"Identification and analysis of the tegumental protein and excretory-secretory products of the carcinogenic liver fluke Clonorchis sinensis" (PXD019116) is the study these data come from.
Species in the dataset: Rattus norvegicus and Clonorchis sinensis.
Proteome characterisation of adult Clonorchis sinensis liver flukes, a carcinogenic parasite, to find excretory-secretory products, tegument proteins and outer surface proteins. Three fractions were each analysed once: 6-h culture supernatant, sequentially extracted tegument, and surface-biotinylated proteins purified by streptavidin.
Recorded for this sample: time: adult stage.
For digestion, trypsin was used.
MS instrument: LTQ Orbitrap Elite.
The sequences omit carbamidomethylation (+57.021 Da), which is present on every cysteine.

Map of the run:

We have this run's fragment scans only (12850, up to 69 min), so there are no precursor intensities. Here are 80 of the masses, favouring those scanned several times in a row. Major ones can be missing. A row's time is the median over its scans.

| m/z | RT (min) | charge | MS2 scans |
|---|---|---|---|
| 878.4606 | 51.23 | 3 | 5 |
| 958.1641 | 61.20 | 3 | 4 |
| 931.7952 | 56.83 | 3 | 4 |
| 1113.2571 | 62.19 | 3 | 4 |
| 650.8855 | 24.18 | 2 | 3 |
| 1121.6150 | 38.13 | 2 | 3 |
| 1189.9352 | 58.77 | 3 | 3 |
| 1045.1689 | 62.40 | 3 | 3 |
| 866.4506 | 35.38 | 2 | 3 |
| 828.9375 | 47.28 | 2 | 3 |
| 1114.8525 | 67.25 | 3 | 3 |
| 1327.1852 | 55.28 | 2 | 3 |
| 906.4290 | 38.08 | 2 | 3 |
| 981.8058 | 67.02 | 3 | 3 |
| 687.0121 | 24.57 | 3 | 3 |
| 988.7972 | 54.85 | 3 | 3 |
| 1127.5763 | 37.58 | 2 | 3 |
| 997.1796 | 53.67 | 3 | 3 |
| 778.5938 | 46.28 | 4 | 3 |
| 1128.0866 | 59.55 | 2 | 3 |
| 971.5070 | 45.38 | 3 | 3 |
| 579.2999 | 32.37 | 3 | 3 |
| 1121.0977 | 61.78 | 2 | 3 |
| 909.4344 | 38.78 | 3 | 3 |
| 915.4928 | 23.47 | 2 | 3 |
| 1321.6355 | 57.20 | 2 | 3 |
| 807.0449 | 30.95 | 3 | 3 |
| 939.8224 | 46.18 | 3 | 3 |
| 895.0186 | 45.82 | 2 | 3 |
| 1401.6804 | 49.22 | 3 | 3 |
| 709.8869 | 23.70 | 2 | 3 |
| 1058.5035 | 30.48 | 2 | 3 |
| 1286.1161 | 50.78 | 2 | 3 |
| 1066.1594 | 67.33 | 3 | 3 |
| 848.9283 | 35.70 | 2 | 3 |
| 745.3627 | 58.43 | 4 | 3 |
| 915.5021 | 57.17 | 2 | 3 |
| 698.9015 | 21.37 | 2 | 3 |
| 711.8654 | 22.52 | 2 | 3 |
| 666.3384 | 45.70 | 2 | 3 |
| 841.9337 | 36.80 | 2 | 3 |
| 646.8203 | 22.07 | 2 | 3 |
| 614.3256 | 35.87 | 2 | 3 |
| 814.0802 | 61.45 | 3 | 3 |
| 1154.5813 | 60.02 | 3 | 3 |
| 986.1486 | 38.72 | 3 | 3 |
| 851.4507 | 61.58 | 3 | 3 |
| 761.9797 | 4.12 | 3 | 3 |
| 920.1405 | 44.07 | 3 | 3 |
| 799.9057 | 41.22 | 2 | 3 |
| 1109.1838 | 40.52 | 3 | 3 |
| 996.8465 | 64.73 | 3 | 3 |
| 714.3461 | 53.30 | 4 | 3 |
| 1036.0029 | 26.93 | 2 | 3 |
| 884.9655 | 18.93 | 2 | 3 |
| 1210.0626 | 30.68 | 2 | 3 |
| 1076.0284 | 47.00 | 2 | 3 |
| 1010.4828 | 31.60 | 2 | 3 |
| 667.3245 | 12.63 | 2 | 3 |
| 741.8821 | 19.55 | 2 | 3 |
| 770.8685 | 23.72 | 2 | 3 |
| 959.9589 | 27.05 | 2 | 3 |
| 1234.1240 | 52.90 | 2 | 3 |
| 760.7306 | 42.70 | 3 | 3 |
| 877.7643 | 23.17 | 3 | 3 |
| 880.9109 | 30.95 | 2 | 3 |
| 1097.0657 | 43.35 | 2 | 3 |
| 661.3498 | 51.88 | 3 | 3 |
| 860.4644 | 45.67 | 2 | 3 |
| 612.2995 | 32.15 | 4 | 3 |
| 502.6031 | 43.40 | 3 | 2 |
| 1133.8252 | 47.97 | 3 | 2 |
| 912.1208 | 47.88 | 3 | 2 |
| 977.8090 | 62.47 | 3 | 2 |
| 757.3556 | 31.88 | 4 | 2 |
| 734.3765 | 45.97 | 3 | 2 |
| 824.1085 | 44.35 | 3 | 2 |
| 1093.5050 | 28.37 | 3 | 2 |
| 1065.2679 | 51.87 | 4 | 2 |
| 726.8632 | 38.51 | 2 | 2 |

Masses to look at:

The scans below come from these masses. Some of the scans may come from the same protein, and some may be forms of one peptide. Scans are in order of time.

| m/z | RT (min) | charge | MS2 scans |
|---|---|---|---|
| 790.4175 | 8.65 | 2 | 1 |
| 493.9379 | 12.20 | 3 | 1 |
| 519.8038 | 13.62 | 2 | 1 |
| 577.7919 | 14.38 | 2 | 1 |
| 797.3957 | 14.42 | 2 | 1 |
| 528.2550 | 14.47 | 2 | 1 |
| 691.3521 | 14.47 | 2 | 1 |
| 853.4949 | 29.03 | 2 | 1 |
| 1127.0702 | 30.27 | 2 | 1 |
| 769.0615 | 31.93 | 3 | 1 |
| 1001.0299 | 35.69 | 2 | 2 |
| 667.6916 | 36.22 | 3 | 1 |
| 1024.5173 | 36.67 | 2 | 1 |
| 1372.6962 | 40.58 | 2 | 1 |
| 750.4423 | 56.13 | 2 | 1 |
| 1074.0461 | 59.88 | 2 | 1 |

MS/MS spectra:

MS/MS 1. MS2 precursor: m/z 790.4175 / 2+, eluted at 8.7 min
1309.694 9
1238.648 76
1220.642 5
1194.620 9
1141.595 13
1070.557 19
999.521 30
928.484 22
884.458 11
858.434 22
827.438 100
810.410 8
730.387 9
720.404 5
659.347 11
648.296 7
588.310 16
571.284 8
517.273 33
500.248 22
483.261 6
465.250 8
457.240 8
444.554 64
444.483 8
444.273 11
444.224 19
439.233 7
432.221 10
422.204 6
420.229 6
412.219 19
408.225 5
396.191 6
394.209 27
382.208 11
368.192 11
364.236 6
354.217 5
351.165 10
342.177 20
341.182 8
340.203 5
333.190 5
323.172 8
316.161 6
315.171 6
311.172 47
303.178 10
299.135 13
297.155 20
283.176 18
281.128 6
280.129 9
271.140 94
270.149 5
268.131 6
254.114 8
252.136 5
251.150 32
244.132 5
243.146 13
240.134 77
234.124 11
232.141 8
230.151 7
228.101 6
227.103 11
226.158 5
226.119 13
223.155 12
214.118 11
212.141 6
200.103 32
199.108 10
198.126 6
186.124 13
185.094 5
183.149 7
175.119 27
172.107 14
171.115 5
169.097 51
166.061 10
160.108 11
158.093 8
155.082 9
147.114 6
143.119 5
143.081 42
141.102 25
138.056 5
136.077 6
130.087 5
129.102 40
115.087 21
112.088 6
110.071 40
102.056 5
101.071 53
What each peak is:
m/z 175.119: y1
m/z 232.141: y2
m/z 333.190: y3
m/z 517.273: y5
m/z 588.310: y6
m/z 659.347: y7
m/z 730.387: y8
m/z 827.438: y9
m/z 928.484: y10
m/z 999.521: y11
m/z 1070.557: y12
m/z 1141.595: y13
m/z 1238.648: y14
m/z 1309.694: y15
m/z 143.081: b2
m/z 271.140: b3
m/z 342.177: b4
m/z 439.233: b5
m/z 158.093: y1-17
m/z 316.161: y3-17
m/z 500.248: y5-17
m/z 571.284: y6-17
m/z 810.410: y9-17
m/z 1220.642: y14-18
m/z 254.114: b3-17
m/z 422.204: b5-17
m/z 115.087: a2
m/z 243.146: a3
m/z 214.118: int AAA
m/z 240.134: int APA
m/z 297.155: int QAP
m/z 311.172: int APAA
m/z 341.182: int AATP
m/z 368.192: int AQAP
m/z 408.225: int PAAAP
m/z 412.219: int PAAAT
m/z 101.071: immonium Q
m/z 112.088: immonium R-17
Assignment: AAQAPAAATPAAAPSTGR (prob. 99%)
Protein: ATP synthase subunit beta (CSKR_107118, A0A8T1MTZ3)

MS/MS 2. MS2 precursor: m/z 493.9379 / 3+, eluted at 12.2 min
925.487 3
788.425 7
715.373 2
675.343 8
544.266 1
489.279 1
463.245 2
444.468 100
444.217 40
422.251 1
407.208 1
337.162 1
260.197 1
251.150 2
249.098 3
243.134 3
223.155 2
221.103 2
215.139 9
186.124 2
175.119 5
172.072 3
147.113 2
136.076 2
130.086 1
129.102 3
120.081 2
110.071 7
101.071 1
What each peak is:
m/z 175.119: y1
m/z 489.279: y4
m/z 675.343: y6
m/z 788.425: y7
m/z 925.487: y8
m/z 463.245: y8^2
m/z 243.134: b2
m/z 215.139: a2
m/z 337.162: int AQH
m/z 101.071: immonium Q
m/z 110.071: immonium H
Assignment: LEIAQHLGENTVR (prob. 99%)
Protein: ATP synthase subunit beta (CSKR_107118, A0A8T1MTZ3)

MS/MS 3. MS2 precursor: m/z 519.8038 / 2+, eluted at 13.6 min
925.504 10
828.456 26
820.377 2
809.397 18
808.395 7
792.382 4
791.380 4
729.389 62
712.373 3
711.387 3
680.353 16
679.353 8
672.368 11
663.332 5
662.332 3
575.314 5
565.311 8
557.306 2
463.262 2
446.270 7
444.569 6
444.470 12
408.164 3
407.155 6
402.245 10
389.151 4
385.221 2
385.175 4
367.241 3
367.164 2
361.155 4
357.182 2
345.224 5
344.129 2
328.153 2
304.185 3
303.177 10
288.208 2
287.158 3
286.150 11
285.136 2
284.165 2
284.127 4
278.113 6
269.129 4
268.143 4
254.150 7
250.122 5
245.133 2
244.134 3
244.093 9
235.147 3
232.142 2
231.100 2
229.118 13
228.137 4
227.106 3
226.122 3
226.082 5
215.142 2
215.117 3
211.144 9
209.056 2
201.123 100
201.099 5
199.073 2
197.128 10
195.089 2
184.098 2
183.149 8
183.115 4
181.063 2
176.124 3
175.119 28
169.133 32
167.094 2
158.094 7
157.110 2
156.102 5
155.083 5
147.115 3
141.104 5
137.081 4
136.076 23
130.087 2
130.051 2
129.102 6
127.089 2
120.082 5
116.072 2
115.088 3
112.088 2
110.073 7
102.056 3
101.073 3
What each peak is:
m/z 175.119: y1
m/z 232.142: y2
m/z 345.224: y3
m/z 446.270: y4
m/z 575.314: y5
m/z 672.368: y6
m/z 729.389: y7
m/z 828.456: y8
m/z 925.504: y9
m/z 463.262: y9^2
m/z 211.144: b2
m/z 157.110: y1-18
m/z 158.094: y1-17
m/z 215.117: y2-17
m/z 557.306: y5-18
m/z 711.387: y7-18
m/z 183.149: a2
m/z 254.150: int PVG
m/z 102.056: immonium E
m/z 112.088: immonium R-17
m/z 176.124: y1 M+1
Assignment: IPVGPETLGR (prob. 99%)
Protein: ATP synthase subunit beta (CSKR_107118, A0A8T1MTZ3)

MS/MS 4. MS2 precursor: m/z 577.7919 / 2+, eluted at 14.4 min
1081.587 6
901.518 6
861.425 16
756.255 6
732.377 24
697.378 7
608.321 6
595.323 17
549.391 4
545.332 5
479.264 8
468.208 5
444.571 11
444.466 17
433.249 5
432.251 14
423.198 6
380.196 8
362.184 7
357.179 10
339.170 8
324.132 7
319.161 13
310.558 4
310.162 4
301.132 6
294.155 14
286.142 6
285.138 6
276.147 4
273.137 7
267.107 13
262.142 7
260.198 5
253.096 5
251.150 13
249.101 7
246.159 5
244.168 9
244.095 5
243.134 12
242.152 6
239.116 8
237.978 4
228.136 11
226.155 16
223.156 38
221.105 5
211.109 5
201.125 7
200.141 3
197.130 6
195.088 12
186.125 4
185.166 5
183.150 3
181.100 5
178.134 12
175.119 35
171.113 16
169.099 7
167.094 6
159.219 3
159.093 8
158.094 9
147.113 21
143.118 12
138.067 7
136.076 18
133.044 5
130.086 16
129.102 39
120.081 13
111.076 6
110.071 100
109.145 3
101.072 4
What each peak is:
m/z 175.119: y1
m/z 246.159: y2
m/z 432.251: y4
m/z 595.323: y5
m/z 732.377: y6
m/z 861.425: y7
m/z 294.155: b3
m/z 423.198: b4
m/z 158.094: y1-17
m/z 276.147: b3-18
m/z 129.102: a2
m/z 324.132: int GHE
m/z 110.071: immonium H
m/z 136.076: immonium Y
m/z 111.076: immonium H M+1
Assignment: VGHEHYSVAR (prob. 99%)
Protein: ATP synthase subunit beta (CSKR_107118, A0A8T1MTZ3)

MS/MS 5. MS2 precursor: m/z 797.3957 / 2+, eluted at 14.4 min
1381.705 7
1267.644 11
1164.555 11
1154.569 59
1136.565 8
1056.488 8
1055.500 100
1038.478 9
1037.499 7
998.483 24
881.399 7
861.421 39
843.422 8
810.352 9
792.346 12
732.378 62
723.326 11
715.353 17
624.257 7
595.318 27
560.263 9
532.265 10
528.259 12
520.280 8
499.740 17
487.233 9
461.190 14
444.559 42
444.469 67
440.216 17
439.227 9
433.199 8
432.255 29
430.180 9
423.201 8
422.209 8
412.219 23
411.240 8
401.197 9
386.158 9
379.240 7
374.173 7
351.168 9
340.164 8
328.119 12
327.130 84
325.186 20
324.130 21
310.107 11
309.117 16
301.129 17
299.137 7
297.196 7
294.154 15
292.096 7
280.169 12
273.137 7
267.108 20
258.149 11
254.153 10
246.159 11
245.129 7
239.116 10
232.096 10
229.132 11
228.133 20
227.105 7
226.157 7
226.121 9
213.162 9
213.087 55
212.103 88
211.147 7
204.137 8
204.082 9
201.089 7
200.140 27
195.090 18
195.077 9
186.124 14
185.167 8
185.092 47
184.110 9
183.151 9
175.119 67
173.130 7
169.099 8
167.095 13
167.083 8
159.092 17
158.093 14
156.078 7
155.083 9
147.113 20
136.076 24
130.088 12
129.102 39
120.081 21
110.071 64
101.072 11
Against scan 4, the neutral mass is about 439.21 Da heavier. The peaks in common include that scan's y1, y2, y4, y5, y6 and y7.
What each peak is:
m/z 175.119: y1
m/z 246.159: y2
m/z 432.255: y4
m/z 595.318: y5
m/z 732.378: y6
m/z 861.421: y7
m/z 998.483: y8
m/z 499.740: y8^2
m/z 1055.500: y9
m/z 528.259: y9^2
m/z 1154.569: y10
m/z 1267.644: y11
m/z 1381.705: y12
m/z 213.087: b2
m/z 327.130: b3
m/z 440.216: b4
m/z 158.093: y1-17
m/z 229.132: y2-17
m/z 843.422: y7-18
m/z 1037.499: y9-18
m/z 1038.478: y9-17
m/z 1136.565: y10-18
m/z 195.077: b2-18
m/z 309.117: b3-18
m/z 310.107: b3-17
m/z 422.209: b4-18
m/z 715.353: b7-18
m/z 185.092: a2
m/z 299.137: a3
m/z 412.219: a4
m/z 185.167: int IV-28
m/z 200.140: int NI-28
m/z 212.103: int PN
m/z 213.162: int IV
m/z 228.133: int NI
m/z 267.108: int HE
m/z 273.137: int HY-28
m/z 294.154: int VGH
m/z 301.129: int HY
m/z 324.130: int GHE
m/z 325.186: int PNI
m/z 423.201: int VGHE
m/z 461.190: int GHEH
m/z 487.233: int HYSV
m/z 110.071: immonium H
m/z 136.076: immonium Y
Assignment: DPNIVGHEHYSVAR (prob. 99%)
Protein: ATP synthase subunit beta (CSKR_107118, A0A8T1MTZ3)

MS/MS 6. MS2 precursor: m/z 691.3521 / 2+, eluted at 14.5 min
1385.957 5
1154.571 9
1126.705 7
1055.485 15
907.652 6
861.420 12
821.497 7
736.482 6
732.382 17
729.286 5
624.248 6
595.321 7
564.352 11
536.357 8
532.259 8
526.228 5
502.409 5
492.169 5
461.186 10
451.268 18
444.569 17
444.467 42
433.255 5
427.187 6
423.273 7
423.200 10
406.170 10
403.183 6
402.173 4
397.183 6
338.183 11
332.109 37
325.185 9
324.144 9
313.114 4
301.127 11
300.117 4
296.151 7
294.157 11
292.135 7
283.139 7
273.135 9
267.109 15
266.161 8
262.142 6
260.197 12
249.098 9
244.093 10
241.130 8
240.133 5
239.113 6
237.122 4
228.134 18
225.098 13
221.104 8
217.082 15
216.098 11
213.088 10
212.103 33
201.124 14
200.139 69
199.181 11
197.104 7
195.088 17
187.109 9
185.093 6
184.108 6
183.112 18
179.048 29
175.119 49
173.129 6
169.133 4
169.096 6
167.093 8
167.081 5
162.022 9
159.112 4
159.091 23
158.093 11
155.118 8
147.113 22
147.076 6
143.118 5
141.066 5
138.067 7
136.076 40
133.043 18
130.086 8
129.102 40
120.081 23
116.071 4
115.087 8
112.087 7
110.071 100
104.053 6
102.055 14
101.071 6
Relative to scan 5, the neutral mass is about 212.09 Da lighter. The peaks in common include scan 5's y1, y5, y6, y7 and y10. Moved by the same mass: that scan's b4 to 228.134 (b2 here).
What each peak is:
m/z 175.119: y1
m/z 595.321: y5
m/z 732.382: y6
m/z 861.420: y7
m/z 1154.571: y10
m/z 228.134: b2
m/z 158.093: y1-17
m/z 200.139: a2
m/z 294.157: int VGH
m/z 423.200: int VGHE
m/z 461.186: int GHEH
m/z 102.055: immonium E
m/z 110.071: immonium H
m/z 112.087: immonium R-17
m/z 136.076: immonium Y
Assignment: NIVGHEHYSVAR (prob. 80%)
Protein: ATP synthase subunit beta (CSKR_107118, A0A8T1MTZ3), if the peptide is right

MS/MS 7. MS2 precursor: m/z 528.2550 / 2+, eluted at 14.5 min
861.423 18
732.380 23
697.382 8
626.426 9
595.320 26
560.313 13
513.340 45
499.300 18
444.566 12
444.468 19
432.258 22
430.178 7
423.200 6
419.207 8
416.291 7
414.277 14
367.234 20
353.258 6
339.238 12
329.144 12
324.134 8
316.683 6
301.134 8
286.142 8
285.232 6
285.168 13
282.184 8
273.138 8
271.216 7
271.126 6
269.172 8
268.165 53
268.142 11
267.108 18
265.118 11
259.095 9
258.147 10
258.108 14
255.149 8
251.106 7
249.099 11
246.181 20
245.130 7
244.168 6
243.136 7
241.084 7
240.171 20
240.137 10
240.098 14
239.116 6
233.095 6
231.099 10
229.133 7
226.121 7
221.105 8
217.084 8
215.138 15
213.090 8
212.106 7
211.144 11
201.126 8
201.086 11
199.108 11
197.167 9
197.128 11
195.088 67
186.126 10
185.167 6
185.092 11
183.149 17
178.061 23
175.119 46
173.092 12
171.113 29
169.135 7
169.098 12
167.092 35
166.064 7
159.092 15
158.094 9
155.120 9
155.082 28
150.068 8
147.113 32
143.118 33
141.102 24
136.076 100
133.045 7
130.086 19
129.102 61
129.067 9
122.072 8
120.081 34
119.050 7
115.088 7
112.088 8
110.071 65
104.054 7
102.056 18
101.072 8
Compared with scan 4, the neutral mass is about 99.07 Da lighter. The peaks in common include scan 4's y1, y4, y5, y6 and y7. Shifted by that mass: scan 4's b3 to 195.088 (b2 here).
What each peak is:
m/z 175.119: y1
m/z 432.258: y4
m/z 595.320: y5
m/z 732.380: y6
m/z 861.423: y7
m/z 195.088: b2
m/z 324.134: b3
m/z 231.099: b4^2
m/z 158.094: y1-17
m/z 229.133: y2-17
m/z 167.092: a2
m/z 240.137: int SVA-18
m/z 258.147: int SVA
m/z 102.056: immonium E
m/z 110.071: immonium H
m/z 112.088: immonium R-17
m/z 136.076: immonium Y
Assignment: GHEHYSVAR (prob. 98%)
Protein: ATP synthase subunit beta (CSKR_107118, A0A8T1MTZ3)

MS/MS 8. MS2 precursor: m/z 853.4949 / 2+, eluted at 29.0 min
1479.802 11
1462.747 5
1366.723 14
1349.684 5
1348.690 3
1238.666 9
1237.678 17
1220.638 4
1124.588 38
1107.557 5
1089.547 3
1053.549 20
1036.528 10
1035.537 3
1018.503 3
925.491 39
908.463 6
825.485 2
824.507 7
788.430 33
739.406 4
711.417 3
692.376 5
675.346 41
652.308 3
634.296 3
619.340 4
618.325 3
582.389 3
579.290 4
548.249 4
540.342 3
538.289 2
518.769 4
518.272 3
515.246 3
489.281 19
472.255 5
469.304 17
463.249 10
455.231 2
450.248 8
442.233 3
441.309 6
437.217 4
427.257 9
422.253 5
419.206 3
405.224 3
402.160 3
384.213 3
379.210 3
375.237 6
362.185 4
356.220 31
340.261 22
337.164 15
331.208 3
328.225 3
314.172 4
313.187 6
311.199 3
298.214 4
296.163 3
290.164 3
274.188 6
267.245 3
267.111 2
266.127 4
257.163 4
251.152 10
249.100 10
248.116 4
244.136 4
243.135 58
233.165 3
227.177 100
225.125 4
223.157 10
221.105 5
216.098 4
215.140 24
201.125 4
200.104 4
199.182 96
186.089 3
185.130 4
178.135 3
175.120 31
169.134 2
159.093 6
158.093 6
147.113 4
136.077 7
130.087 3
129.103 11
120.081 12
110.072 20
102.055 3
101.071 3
Relative to scan 2, the neutral mass is about 226.18 Da heavier. Recurring here: that scan's y1, y4, y6, y7, y8 and y8^2.
What each peak is:
m/z 175.120: y1
m/z 274.188: y2
m/z 375.237: y3
m/z 489.281: y4
m/z 618.325: y5
m/z 675.346: y6
m/z 788.430: y7
m/z 925.491: y8
m/z 463.249: y8^2
m/z 1053.549: y9
m/z 1124.588: y10
m/z 1237.678: y11
m/z 619.340: y11^2
m/z 1366.723: y12
m/z 1479.802: y13
m/z 227.177: b2
m/z 340.261: b3
m/z 469.304: b4
m/z 582.389: b5
m/z 158.093: y1-17
m/z 257.163: y2-17
m/z 472.255: y4-17
m/z 908.463: y8-17
m/z 1035.537: y9-18
m/z 1036.528: y9-17
m/z 518.272: y9-18^2
m/z 518.769: y9-17^2
m/z 1107.557: y10-17
m/z 1220.638: y11-17
m/z 1349.684: y12-17
m/z 199.182: a2
m/z 441.309: a4
m/z 185.130: int IA
m/z 200.104: int AQ
m/z 201.125: int TV
m/z 215.140: int LE-28
m/z 216.098: int NT
m/z 223.157: int HL-28
m/z 225.125: int LE-18
m/z 243.135: int LE
m/z 251.152: int HL
m/z 266.127: int QH
m/z 296.163: int EIA-18
m/z 313.187: int IAQ
m/z 314.172: int EIA
m/z 337.164: int AQH
m/z 356.220: int ILE
m/z 379.210: int QHL
m/z 427.257: int LEIA
m/z 437.217: int HLGE
m/z 442.233: int EIAQ
m/z 450.248: int IAQH
m/z 101.071: immonium Q
m/z 102.055: immonium E
m/z 110.072: immonium H
Assignment: LILEIAQHLGENTVR (prob. 99%)
Protein: ATP synthase subunit beta (CSKR_107118, A0A8T1MTZ3)

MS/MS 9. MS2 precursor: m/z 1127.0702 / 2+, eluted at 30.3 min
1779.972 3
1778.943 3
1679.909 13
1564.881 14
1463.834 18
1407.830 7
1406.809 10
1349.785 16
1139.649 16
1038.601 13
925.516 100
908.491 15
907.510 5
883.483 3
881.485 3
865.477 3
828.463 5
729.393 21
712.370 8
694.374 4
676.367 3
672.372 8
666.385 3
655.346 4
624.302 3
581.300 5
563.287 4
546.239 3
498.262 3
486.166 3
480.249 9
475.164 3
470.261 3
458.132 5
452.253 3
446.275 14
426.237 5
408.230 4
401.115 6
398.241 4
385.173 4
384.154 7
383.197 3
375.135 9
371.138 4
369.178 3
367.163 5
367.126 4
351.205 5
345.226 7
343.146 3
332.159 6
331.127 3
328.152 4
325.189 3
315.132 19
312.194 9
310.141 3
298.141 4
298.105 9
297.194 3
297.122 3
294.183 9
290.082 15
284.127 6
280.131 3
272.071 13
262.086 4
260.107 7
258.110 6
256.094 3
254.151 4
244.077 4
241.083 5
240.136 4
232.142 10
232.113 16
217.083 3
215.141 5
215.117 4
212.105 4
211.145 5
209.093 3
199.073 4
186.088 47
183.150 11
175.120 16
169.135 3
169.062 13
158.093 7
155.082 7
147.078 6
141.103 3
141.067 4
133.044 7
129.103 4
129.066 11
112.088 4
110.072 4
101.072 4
Against scan 3, the neutral mass is about 1214.53 Da heavier. Shared peaks include scan 3's y1, y2, y3, y4, y6, y7, y8 and y9.
What each peak is:
m/z 175.120: y1
m/z 232.142: y2
m/z 345.226: y3
m/z 446.275: y4
m/z 672.372: y6
m/z 729.393: y7
m/z 828.463: y8
m/z 925.516: y9
m/z 1038.601: y10
m/z 1139.649: y11
m/z 1349.785: y13
m/z 1406.809: y14
m/z 1463.834: y15
m/z 1564.881: y16
m/z 1679.909: y17
m/z 186.088: b2
m/z 315.132: b3
m/z 475.164: b4
m/z 215.117: y2-17
m/z 655.346: y6-17
m/z 712.370: y7-17
m/z 907.510: y9-18
m/z 908.491: y9-17
m/z 666.385: y13-18^2
m/z 881.485: y18-17^2
m/z 169.062: b2-17
m/z 297.122: b3-18
m/z 298.105: b3-17
m/z 458.132: b4-17
m/z 158.093: a2
m/z 155.082: int GP
m/z 183.150: int PI-28
m/z 199.073: int DT-18
m/z 211.145: int PI
m/z 212.105: int GGP
m/z 215.141: int IT
m/z 217.083: int DT
m/z 232.113: int CV-28
m/z 254.151: int PVG
m/z 258.110: int QE
m/z 260.107: int CV
m/z 262.086: int EC-28
m/z 272.071: int EC-18
m/z 284.127: int GPE
m/z 290.082: int EC
m/z 294.183: int PIT-18
m/z 310.141: int PET-18
m/z 312.194: int PIT
m/z 325.189: int GGPI
m/z 328.152: int PET
m/z 331.127: int DTGG
m/z 351.205: int PVGP
m/z 375.135: int CVD
m/z 383.197: int VGPE
m/z 385.173: int GPET
m/z 480.249: int PVGPE
m/z 498.262: int PETLG
m/z 581.300: int PVGPET
m/z 101.072: immonium Q
m/z 112.088: immonium R-17
m/z 133.044: immonium C(cam)
Assignment: GQECVDTGGPITIPVGPETLGR (prob. 99%)
Protein: ATP synthase subunit beta (CSKR_107118, A0A8T1MTZ3)

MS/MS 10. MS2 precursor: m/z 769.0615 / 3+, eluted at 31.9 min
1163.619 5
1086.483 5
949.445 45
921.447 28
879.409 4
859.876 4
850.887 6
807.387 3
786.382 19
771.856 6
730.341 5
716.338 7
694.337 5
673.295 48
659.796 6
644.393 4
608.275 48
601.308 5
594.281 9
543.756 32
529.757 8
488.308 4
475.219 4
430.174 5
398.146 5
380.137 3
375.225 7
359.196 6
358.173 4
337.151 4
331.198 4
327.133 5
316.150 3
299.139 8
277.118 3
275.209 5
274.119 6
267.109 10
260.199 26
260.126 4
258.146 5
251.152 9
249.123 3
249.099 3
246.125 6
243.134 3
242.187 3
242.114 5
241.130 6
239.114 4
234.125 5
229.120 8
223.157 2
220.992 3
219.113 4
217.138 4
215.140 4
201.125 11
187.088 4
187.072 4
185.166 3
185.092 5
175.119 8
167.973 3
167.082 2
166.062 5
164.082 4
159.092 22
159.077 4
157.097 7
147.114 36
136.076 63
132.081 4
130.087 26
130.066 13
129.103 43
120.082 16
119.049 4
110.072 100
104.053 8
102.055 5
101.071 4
What each peak is:
m/z 147.114: y1
m/z 260.199: y2
m/z 375.225: y3
m/z 488.308: y4
m/z 644.393: y6
m/z 673.295: b6
m/z 337.151: b6^2
m/z 786.382: b7
m/z 949.445: b8
m/z 475.219: b8^2
m/z 543.756: b9^2
m/z 608.275: b10^2
m/z 730.341: b12^2
m/z 129.103: y1-18
m/z 130.087: y1-17
m/z 242.187: y2-18
m/z 241.130: b2-17
m/z 771.856: b13-18^2
m/z 850.887: b15-18^2
m/z 921.447: a8
m/z 157.097: int GV
m/z 159.077: int TG
m/z 187.072: int EG
m/z 201.125: int DL-28
m/z 215.140: int IT
m/z 229.120: int DL
m/z 239.114: int HE-28
m/z 242.114: int TTG-18
m/z 249.099: int HE-18
m/z 258.146: int TGV
m/z 260.126: int TTG
m/z 267.109: int HE
m/z 359.196: int TTGV
m/z 430.174: int YHE
m/z 102.055: immonium E
m/z 104.053: immonium M
m/z 110.072: immonium H
m/z 136.076: immonium Y
Assignment: TREGNDLYHEMITTGVIDLK (prob. 99%)
Protein: ATP synthase subunit beta (CSKR_107118, A0A8T1MTZ3)

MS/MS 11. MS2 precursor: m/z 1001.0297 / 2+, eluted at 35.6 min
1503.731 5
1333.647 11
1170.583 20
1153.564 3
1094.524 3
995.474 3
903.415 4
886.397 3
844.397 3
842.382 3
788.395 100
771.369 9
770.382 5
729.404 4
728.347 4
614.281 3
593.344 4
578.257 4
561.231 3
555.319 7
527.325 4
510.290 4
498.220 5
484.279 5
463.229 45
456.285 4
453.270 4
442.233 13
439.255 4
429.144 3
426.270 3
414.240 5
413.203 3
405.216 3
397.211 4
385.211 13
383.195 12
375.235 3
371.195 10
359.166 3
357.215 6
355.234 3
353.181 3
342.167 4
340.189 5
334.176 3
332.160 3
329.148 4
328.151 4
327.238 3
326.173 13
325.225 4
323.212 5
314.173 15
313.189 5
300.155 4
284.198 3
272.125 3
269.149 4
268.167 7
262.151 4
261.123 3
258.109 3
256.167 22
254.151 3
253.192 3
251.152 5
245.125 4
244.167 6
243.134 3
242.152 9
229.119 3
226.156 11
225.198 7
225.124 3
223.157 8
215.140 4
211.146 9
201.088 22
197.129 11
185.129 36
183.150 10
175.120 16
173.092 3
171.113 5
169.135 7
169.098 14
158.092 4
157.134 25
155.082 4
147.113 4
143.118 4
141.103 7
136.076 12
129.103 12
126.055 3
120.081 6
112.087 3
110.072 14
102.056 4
What each peak is:
m/z 175.120: y1
m/z 262.151: y2
m/z 463.229: y4
m/z 578.257: y5
m/z 788.395: y7
m/z 903.415: y8
m/z 1170.583: y11
m/z 1333.647: y12
m/z 185.129: b2
m/z 256.167: b3
m/z 385.211: b4
m/z 555.319: b6
m/z 158.092: y1-17
m/z 245.125: y2-17
m/z 359.166: y3-17
m/z 561.231: y5-17
m/z 770.382: y7-18
m/z 771.369: y7-17
m/z 886.397: y8-17
m/z 1153.564: y11-17
m/z 157.134: a2
m/z 357.215: a4
m/z 527.325: a6
m/z 141.103: int PA-28
m/z 143.118: int LG-28
m/z 169.098: int PA
m/z 171.113: int LG
m/z 173.092: int AE-28
m/z 183.150: int PL-28
m/z 201.088: int AE
m/z 211.146: int PL
m/z 215.140: int EL-28
m/z 225.124: int EL-18
m/z 229.119: int LD
m/z 243.134: int EL
m/z 261.123: int YP
m/z 268.167: int PAV
m/z 284.198: int LGI
m/z 300.155: int ELG
m/z 314.173: int IAE
m/z 326.173: int DPL
m/z 332.160: int YPA
m/z 334.176: int GIY
m/z 371.195: int AELG
m/z 383.195: int PAVD
m/z 413.203: int PLDS
m/z 614.281: int PLDSNS
m/z 102.056: immonium E
m/z 112.087: immonium R-17
m/z 136.076: immonium Y
Assignment: AIAELGIYPAVDPLDSNSR (prob. 99%)
Protein: ATP synthase subunit beta (CSKR_107118, A0A8T1MTZ3)

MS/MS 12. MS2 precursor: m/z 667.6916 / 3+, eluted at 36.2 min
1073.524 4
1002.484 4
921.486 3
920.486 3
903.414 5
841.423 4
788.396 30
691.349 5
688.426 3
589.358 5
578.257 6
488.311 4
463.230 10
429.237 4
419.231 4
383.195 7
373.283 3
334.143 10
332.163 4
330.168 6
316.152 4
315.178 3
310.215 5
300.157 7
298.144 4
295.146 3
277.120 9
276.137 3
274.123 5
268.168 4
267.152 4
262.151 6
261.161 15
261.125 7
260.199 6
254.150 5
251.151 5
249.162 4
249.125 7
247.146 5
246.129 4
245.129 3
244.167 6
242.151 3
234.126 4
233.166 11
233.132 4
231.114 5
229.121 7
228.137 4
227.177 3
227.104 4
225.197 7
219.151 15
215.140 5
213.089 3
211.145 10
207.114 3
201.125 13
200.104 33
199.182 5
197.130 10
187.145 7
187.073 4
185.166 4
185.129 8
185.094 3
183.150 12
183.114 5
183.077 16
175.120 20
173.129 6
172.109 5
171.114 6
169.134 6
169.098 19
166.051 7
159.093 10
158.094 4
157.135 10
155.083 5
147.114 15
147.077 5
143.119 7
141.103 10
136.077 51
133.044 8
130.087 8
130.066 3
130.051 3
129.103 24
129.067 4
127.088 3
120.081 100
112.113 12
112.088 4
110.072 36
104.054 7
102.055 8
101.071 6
Same neutral mass as scan 11, in a different charge state. Recurring here: that scan's b2, y1, y2, y4, y5, y7 and y8.
What each peak is:
m/z 175.120: y1
m/z 262.151: y2
m/z 463.230: y4
m/z 578.257: y5
m/z 691.349: y6
m/z 788.396: y7
m/z 903.414: y8
m/z 1002.484: y9
m/z 1073.524: y10
m/z 185.129: b2
m/z 158.094: y1-17
m/z 245.129: y2-17
m/z 157.135: a2
m/z 102.055: immonium E
m/z 112.088: immonium R-17
m/z 136.077: immonium Y
Assignment: AIAELGIYPAVDPLDSNSR (prob. 99%)
Protein: ATP synthase subunit beta (CSKR_107118, A0A8T1MTZ3)

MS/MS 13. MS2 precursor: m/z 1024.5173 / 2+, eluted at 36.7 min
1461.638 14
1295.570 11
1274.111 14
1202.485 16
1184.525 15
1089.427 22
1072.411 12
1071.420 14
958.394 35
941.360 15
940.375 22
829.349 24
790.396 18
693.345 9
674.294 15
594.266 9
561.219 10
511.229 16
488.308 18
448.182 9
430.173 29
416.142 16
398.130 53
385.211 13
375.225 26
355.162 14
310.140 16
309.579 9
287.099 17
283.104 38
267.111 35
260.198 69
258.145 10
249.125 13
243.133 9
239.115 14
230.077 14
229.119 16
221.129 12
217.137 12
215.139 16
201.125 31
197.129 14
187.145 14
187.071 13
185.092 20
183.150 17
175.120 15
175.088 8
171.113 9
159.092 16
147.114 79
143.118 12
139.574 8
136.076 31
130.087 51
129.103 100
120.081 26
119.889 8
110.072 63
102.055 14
Against scan 10, the neutral mass is about 257.14 Da lighter. Shared peaks include scan 10's y1, y2, y3 and y4. Moved by the same mass: scan 10's b6 to 416.142 (b4 here).
What each peak is:
m/z 147.114: y1
m/z 260.198: y2
m/z 375.225: y3
m/z 488.308: y4
m/z 187.071: b2
m/z 416.142: b4
m/z 829.349: b7
m/z 958.394: b8
m/z 1089.427: b9
m/z 1461.638: b13
m/z 129.103: y1-18
m/z 130.087: y1-17
m/z 283.104: b3-18
m/z 398.130: b4-18
m/z 940.375: b8-18
m/z 941.360: b8-17
m/z 1071.420: b9-18
m/z 1072.411: b9-17
m/z 102.055: a1
m/z 187.145: int IT-28
m/z 197.129: int IT-18
m/z 201.125: int DL-28
m/z 215.139: int IT
m/z 229.119: int DL
m/z 230.077: int ND
m/z 239.115: int HE-28
m/z 258.145: int TGV
m/z 267.111: int HE
m/z 287.099: int GND
m/z 385.211: int GVID
m/z 430.173: int YHE
m/z 110.072: immonium H
m/z 136.076: immonium Y
Assignment: EGNDLYHEMITTGVIDLK (prob. 99%)
Protein: ATP synthase subunit beta (CSKR_107118, A0A8T1MTZ3)

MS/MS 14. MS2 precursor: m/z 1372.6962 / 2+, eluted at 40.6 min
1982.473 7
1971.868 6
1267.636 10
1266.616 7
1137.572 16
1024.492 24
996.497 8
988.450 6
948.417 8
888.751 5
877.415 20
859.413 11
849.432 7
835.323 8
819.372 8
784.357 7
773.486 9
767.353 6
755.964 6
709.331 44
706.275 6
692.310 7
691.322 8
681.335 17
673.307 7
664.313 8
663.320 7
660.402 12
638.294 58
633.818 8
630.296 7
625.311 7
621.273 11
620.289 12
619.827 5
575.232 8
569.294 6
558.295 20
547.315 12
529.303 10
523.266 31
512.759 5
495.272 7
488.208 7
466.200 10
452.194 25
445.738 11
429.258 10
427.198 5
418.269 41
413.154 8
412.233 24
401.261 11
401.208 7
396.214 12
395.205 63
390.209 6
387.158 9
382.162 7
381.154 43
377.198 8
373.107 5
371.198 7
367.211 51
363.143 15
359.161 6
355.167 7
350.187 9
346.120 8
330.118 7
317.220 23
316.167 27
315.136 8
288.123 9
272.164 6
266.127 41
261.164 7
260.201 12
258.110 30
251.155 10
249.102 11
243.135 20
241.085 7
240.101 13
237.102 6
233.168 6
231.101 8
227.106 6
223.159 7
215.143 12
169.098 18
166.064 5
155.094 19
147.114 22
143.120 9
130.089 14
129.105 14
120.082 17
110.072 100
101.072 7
What each peak is:
m/z 147.114: y1
m/z 260.201: y2
m/z 317.220: y3
m/z 418.269: y4
m/z 547.315: y5
m/z 660.402: y6
m/z 773.486: y7
m/z 395.205: b4
m/z 523.266: b5
m/z 638.294: b6
m/z 709.331: b7
m/z 877.415: b9
m/z 1024.492: b10
m/z 1137.572: b11
m/z 1266.616: b12
m/z 633.818: b12^2
m/z 1971.868: b18
m/z 129.105: y1-18
m/z 130.089: y1-17
m/z 529.303: y5-18
m/z 377.198: b4-18
m/z 620.289: b6-18
m/z 621.273: b6-17
m/z 691.322: b7-18
m/z 692.310: b7-17
m/z 859.413: b9-18
m/z 625.311: b12-17^2
m/z 784.357: b15-18^2
m/z 367.211: a4
m/z 495.272: a5
m/z 681.335: a7
m/z 849.432: a9
m/z 996.497: a10
m/z 169.098: int AP
m/z 215.143: int IE-28
m/z 231.101: int TE
m/z 240.101: int EQ-18
m/z 243.135: int IE
m/z 258.110: int EQ
m/z 266.127: int HQ
m/z 272.164: int TGI
m/z 288.123: int ETG
m/z 316.167: int PAF
m/z 359.161: int TEQ
m/z 371.198: int QEI
m/z 381.154: int HQD
m/z 401.208: int LETG
m/z 452.194: int HQDA
m/z 558.295: int PAFIE
m/z 101.072: immonium Q
m/z 110.072: immonium H
m/z 120.082: immonium F
Assignment: SGIHQDAPAFIEMSTEQEILETGIK (prob. 99%)
Protein: ATP synthase subunit beta (CSKR_107118, A0A8T1MTZ3)

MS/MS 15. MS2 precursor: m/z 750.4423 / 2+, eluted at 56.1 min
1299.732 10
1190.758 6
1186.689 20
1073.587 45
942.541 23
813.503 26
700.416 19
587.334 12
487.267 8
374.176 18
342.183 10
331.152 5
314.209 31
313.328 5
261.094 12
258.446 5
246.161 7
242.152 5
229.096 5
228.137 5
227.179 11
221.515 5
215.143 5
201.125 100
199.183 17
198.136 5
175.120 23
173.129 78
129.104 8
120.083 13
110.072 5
What each peak is:
m/z 175.120: y1
m/z 246.161: y2
m/z 587.334: y5
m/z 700.416: y6
m/z 813.503: y7
m/z 942.541: y8
m/z 1073.587: y9
m/z 1186.689: y10
m/z 1299.732: y11
m/z 201.125: b2
m/z 314.209: b3
m/z 173.129: a2
m/z 199.183: int LI-28
m/z 227.179: int LI
m/z 228.137: int IN
m/z 229.096: int NN
m/z 261.094: int ME
m/z 374.176: int IME
Assignment: TVLIMELINNIAR (prob. 99%)
Protein: ATP synthase subunit beta (CSKR_107118, A0A8T1MTZ3)

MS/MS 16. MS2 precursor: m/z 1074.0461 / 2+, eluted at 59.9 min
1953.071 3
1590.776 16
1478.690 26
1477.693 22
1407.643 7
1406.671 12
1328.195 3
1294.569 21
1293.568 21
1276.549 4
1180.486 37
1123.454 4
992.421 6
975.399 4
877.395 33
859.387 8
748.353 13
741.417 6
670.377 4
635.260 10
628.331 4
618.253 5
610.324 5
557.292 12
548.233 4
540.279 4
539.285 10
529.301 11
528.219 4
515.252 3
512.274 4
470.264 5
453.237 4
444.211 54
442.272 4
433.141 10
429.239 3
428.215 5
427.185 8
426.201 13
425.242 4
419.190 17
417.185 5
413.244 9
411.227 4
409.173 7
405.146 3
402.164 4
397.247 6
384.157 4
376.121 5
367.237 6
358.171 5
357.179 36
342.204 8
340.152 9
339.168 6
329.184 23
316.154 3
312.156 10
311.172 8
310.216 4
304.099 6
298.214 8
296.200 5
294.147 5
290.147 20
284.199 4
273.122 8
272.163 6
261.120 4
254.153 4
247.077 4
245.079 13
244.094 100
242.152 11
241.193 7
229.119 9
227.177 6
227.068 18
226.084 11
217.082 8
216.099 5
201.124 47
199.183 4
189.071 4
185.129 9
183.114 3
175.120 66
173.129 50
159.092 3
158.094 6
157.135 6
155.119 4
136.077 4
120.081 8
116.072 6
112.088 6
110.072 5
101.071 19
What each peak is:
m/z 175.120: y1
m/z 290.147: y2
m/z 419.190: y3
m/z 548.233: y4
m/z 635.260: y5
m/z 748.353: y6
m/z 877.395: y7
m/z 992.421: y8
m/z 1123.454: y9
m/z 1180.486: y10
m/z 1293.568: y11
m/z 1477.693: y13
m/z 1590.776: y14
m/z 201.124: b2
m/z 329.184: b3
m/z 444.211: b4
m/z 557.292: b5
m/z 670.377: b6
m/z 741.417: b7
m/z 158.094: y1-17
m/z 273.122: y2-17
m/z 402.164: y3-17
m/z 859.387: y7-18
m/z 975.399: y8-17
m/z 1276.549: y11-17
m/z 183.114: b2-18
m/z 311.172: b3-18
m/z 312.156: b3-17
m/z 426.201: b4-18
m/z 427.185: b4-17
m/z 539.285: b5-18
m/z 173.129: a2
m/z 529.301: a5
m/z 157.135: int IA-28
m/z 185.129: int IA
m/z 189.071: int GM
m/z 199.183: int II-28
m/z 216.099: int QD-28
m/z 217.082: int SE
m/z 227.068: int DE-18
m/z 227.177: int II
m/z 229.119: int DI
m/z 242.152: int LQ
m/z 244.094: int QD
m/z 245.079: int DE
m/z 247.077: int MD
m/z 284.199: int ILG
m/z 298.214: int IIA
m/z 304.099: int GMD
m/z 342.204: int DII
m/z 357.179: int LQD
m/z 376.121: int MDE
m/z 413.244: int DIIA
m/z 417.185: int LGMD
m/z 433.141: int GMDE
m/z 470.264: int LQDI
m/z 101.071: immonium Q
m/z 112.088: immonium R-17
m/z 1294.569: y11 M+1
m/z 1478.690: y13 M+1
Assignment: SLQDIIAILGMDELSEEDR (prob. 99%)
Protein: ATP synthase subunit beta (CSKR_107118, A0A8T1MTZ3)

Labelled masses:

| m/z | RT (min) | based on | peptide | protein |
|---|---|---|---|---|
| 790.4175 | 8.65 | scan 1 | AAQAPAAATPAAAPSTGR | ATP synthase subunit beta (A0A8T1MTZ3) |
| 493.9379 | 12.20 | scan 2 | LEIAQHLGENTVR | ATP synthase subunit beta (A0A8T1MTZ3) |
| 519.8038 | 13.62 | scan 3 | IPVGPETLGR | ATP synthase subunit beta (A0A8T1MTZ3) |
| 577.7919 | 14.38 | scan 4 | VGHEHYSVAR | ATP synthase subunit beta (A0A8T1MTZ3) |
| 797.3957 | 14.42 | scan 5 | DPNIVGHEHYSVAR | ATP synthase subunit beta (A0A8T1MTZ3) |
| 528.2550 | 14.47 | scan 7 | GHEHYSVAR | ATP synthase subunit beta (A0A8T1MTZ3) |
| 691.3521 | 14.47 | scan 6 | NIVGHEHYSVAR (uncertain) | ATP synthase subunit beta (A0A8T1MTZ3), if the peptide is right |
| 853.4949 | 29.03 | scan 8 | LILEIAQHLGENTVR | ATP synthase subunit beta (A0A8T1MTZ3) |
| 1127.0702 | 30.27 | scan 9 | GQECVDTGGPITIPVGPETLGR | ATP synthase subunit beta (A0A8T1MTZ3) |
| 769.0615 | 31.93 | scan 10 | TREGNDLYHEMITTGVIDLK | ATP synthase subunit beta (A0A8T1MTZ3) |
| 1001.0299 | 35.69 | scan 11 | AIAELGIYPAVDPLDSNSR | ATP synthase subunit beta (A0A8T1MTZ3) |
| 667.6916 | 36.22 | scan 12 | AIAELGIYPAVDPLDSNSR | ATP synthase subunit beta (A0A8T1MTZ3) |
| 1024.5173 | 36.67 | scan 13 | EGNDLYHEMITTGVIDLK | ATP synthase subunit beta (A0A8T1MTZ3) |
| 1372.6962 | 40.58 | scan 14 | SGIHQDAPAFIEMSTEQEILETGIK | ATP synthase subunit beta (A0A8T1MTZ3) |
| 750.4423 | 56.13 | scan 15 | TVLIMELINNIAR | ATP synthase subunit beta (A0A8T1MTZ3) |
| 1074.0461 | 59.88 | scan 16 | SLQDIIAILGMDELSEEDR | ATP synthase subunit beta (A0A8T1MTZ3) |

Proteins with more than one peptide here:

- Scans 1, 2, 3, 4, 5, 7, 8, 9, 10, 11, 12, 13, 14, 15 and 16: 14 peptides of ATP synthase subunit beta (CSKR_107118, A0A8T1MTZ3). These scans cover residues 39-56, 89-103, 116-137, 158-182, 207-219, 234-253, 382-400, 403-416 and 427-445 of its 522 residues. Scan 6 may belong here too.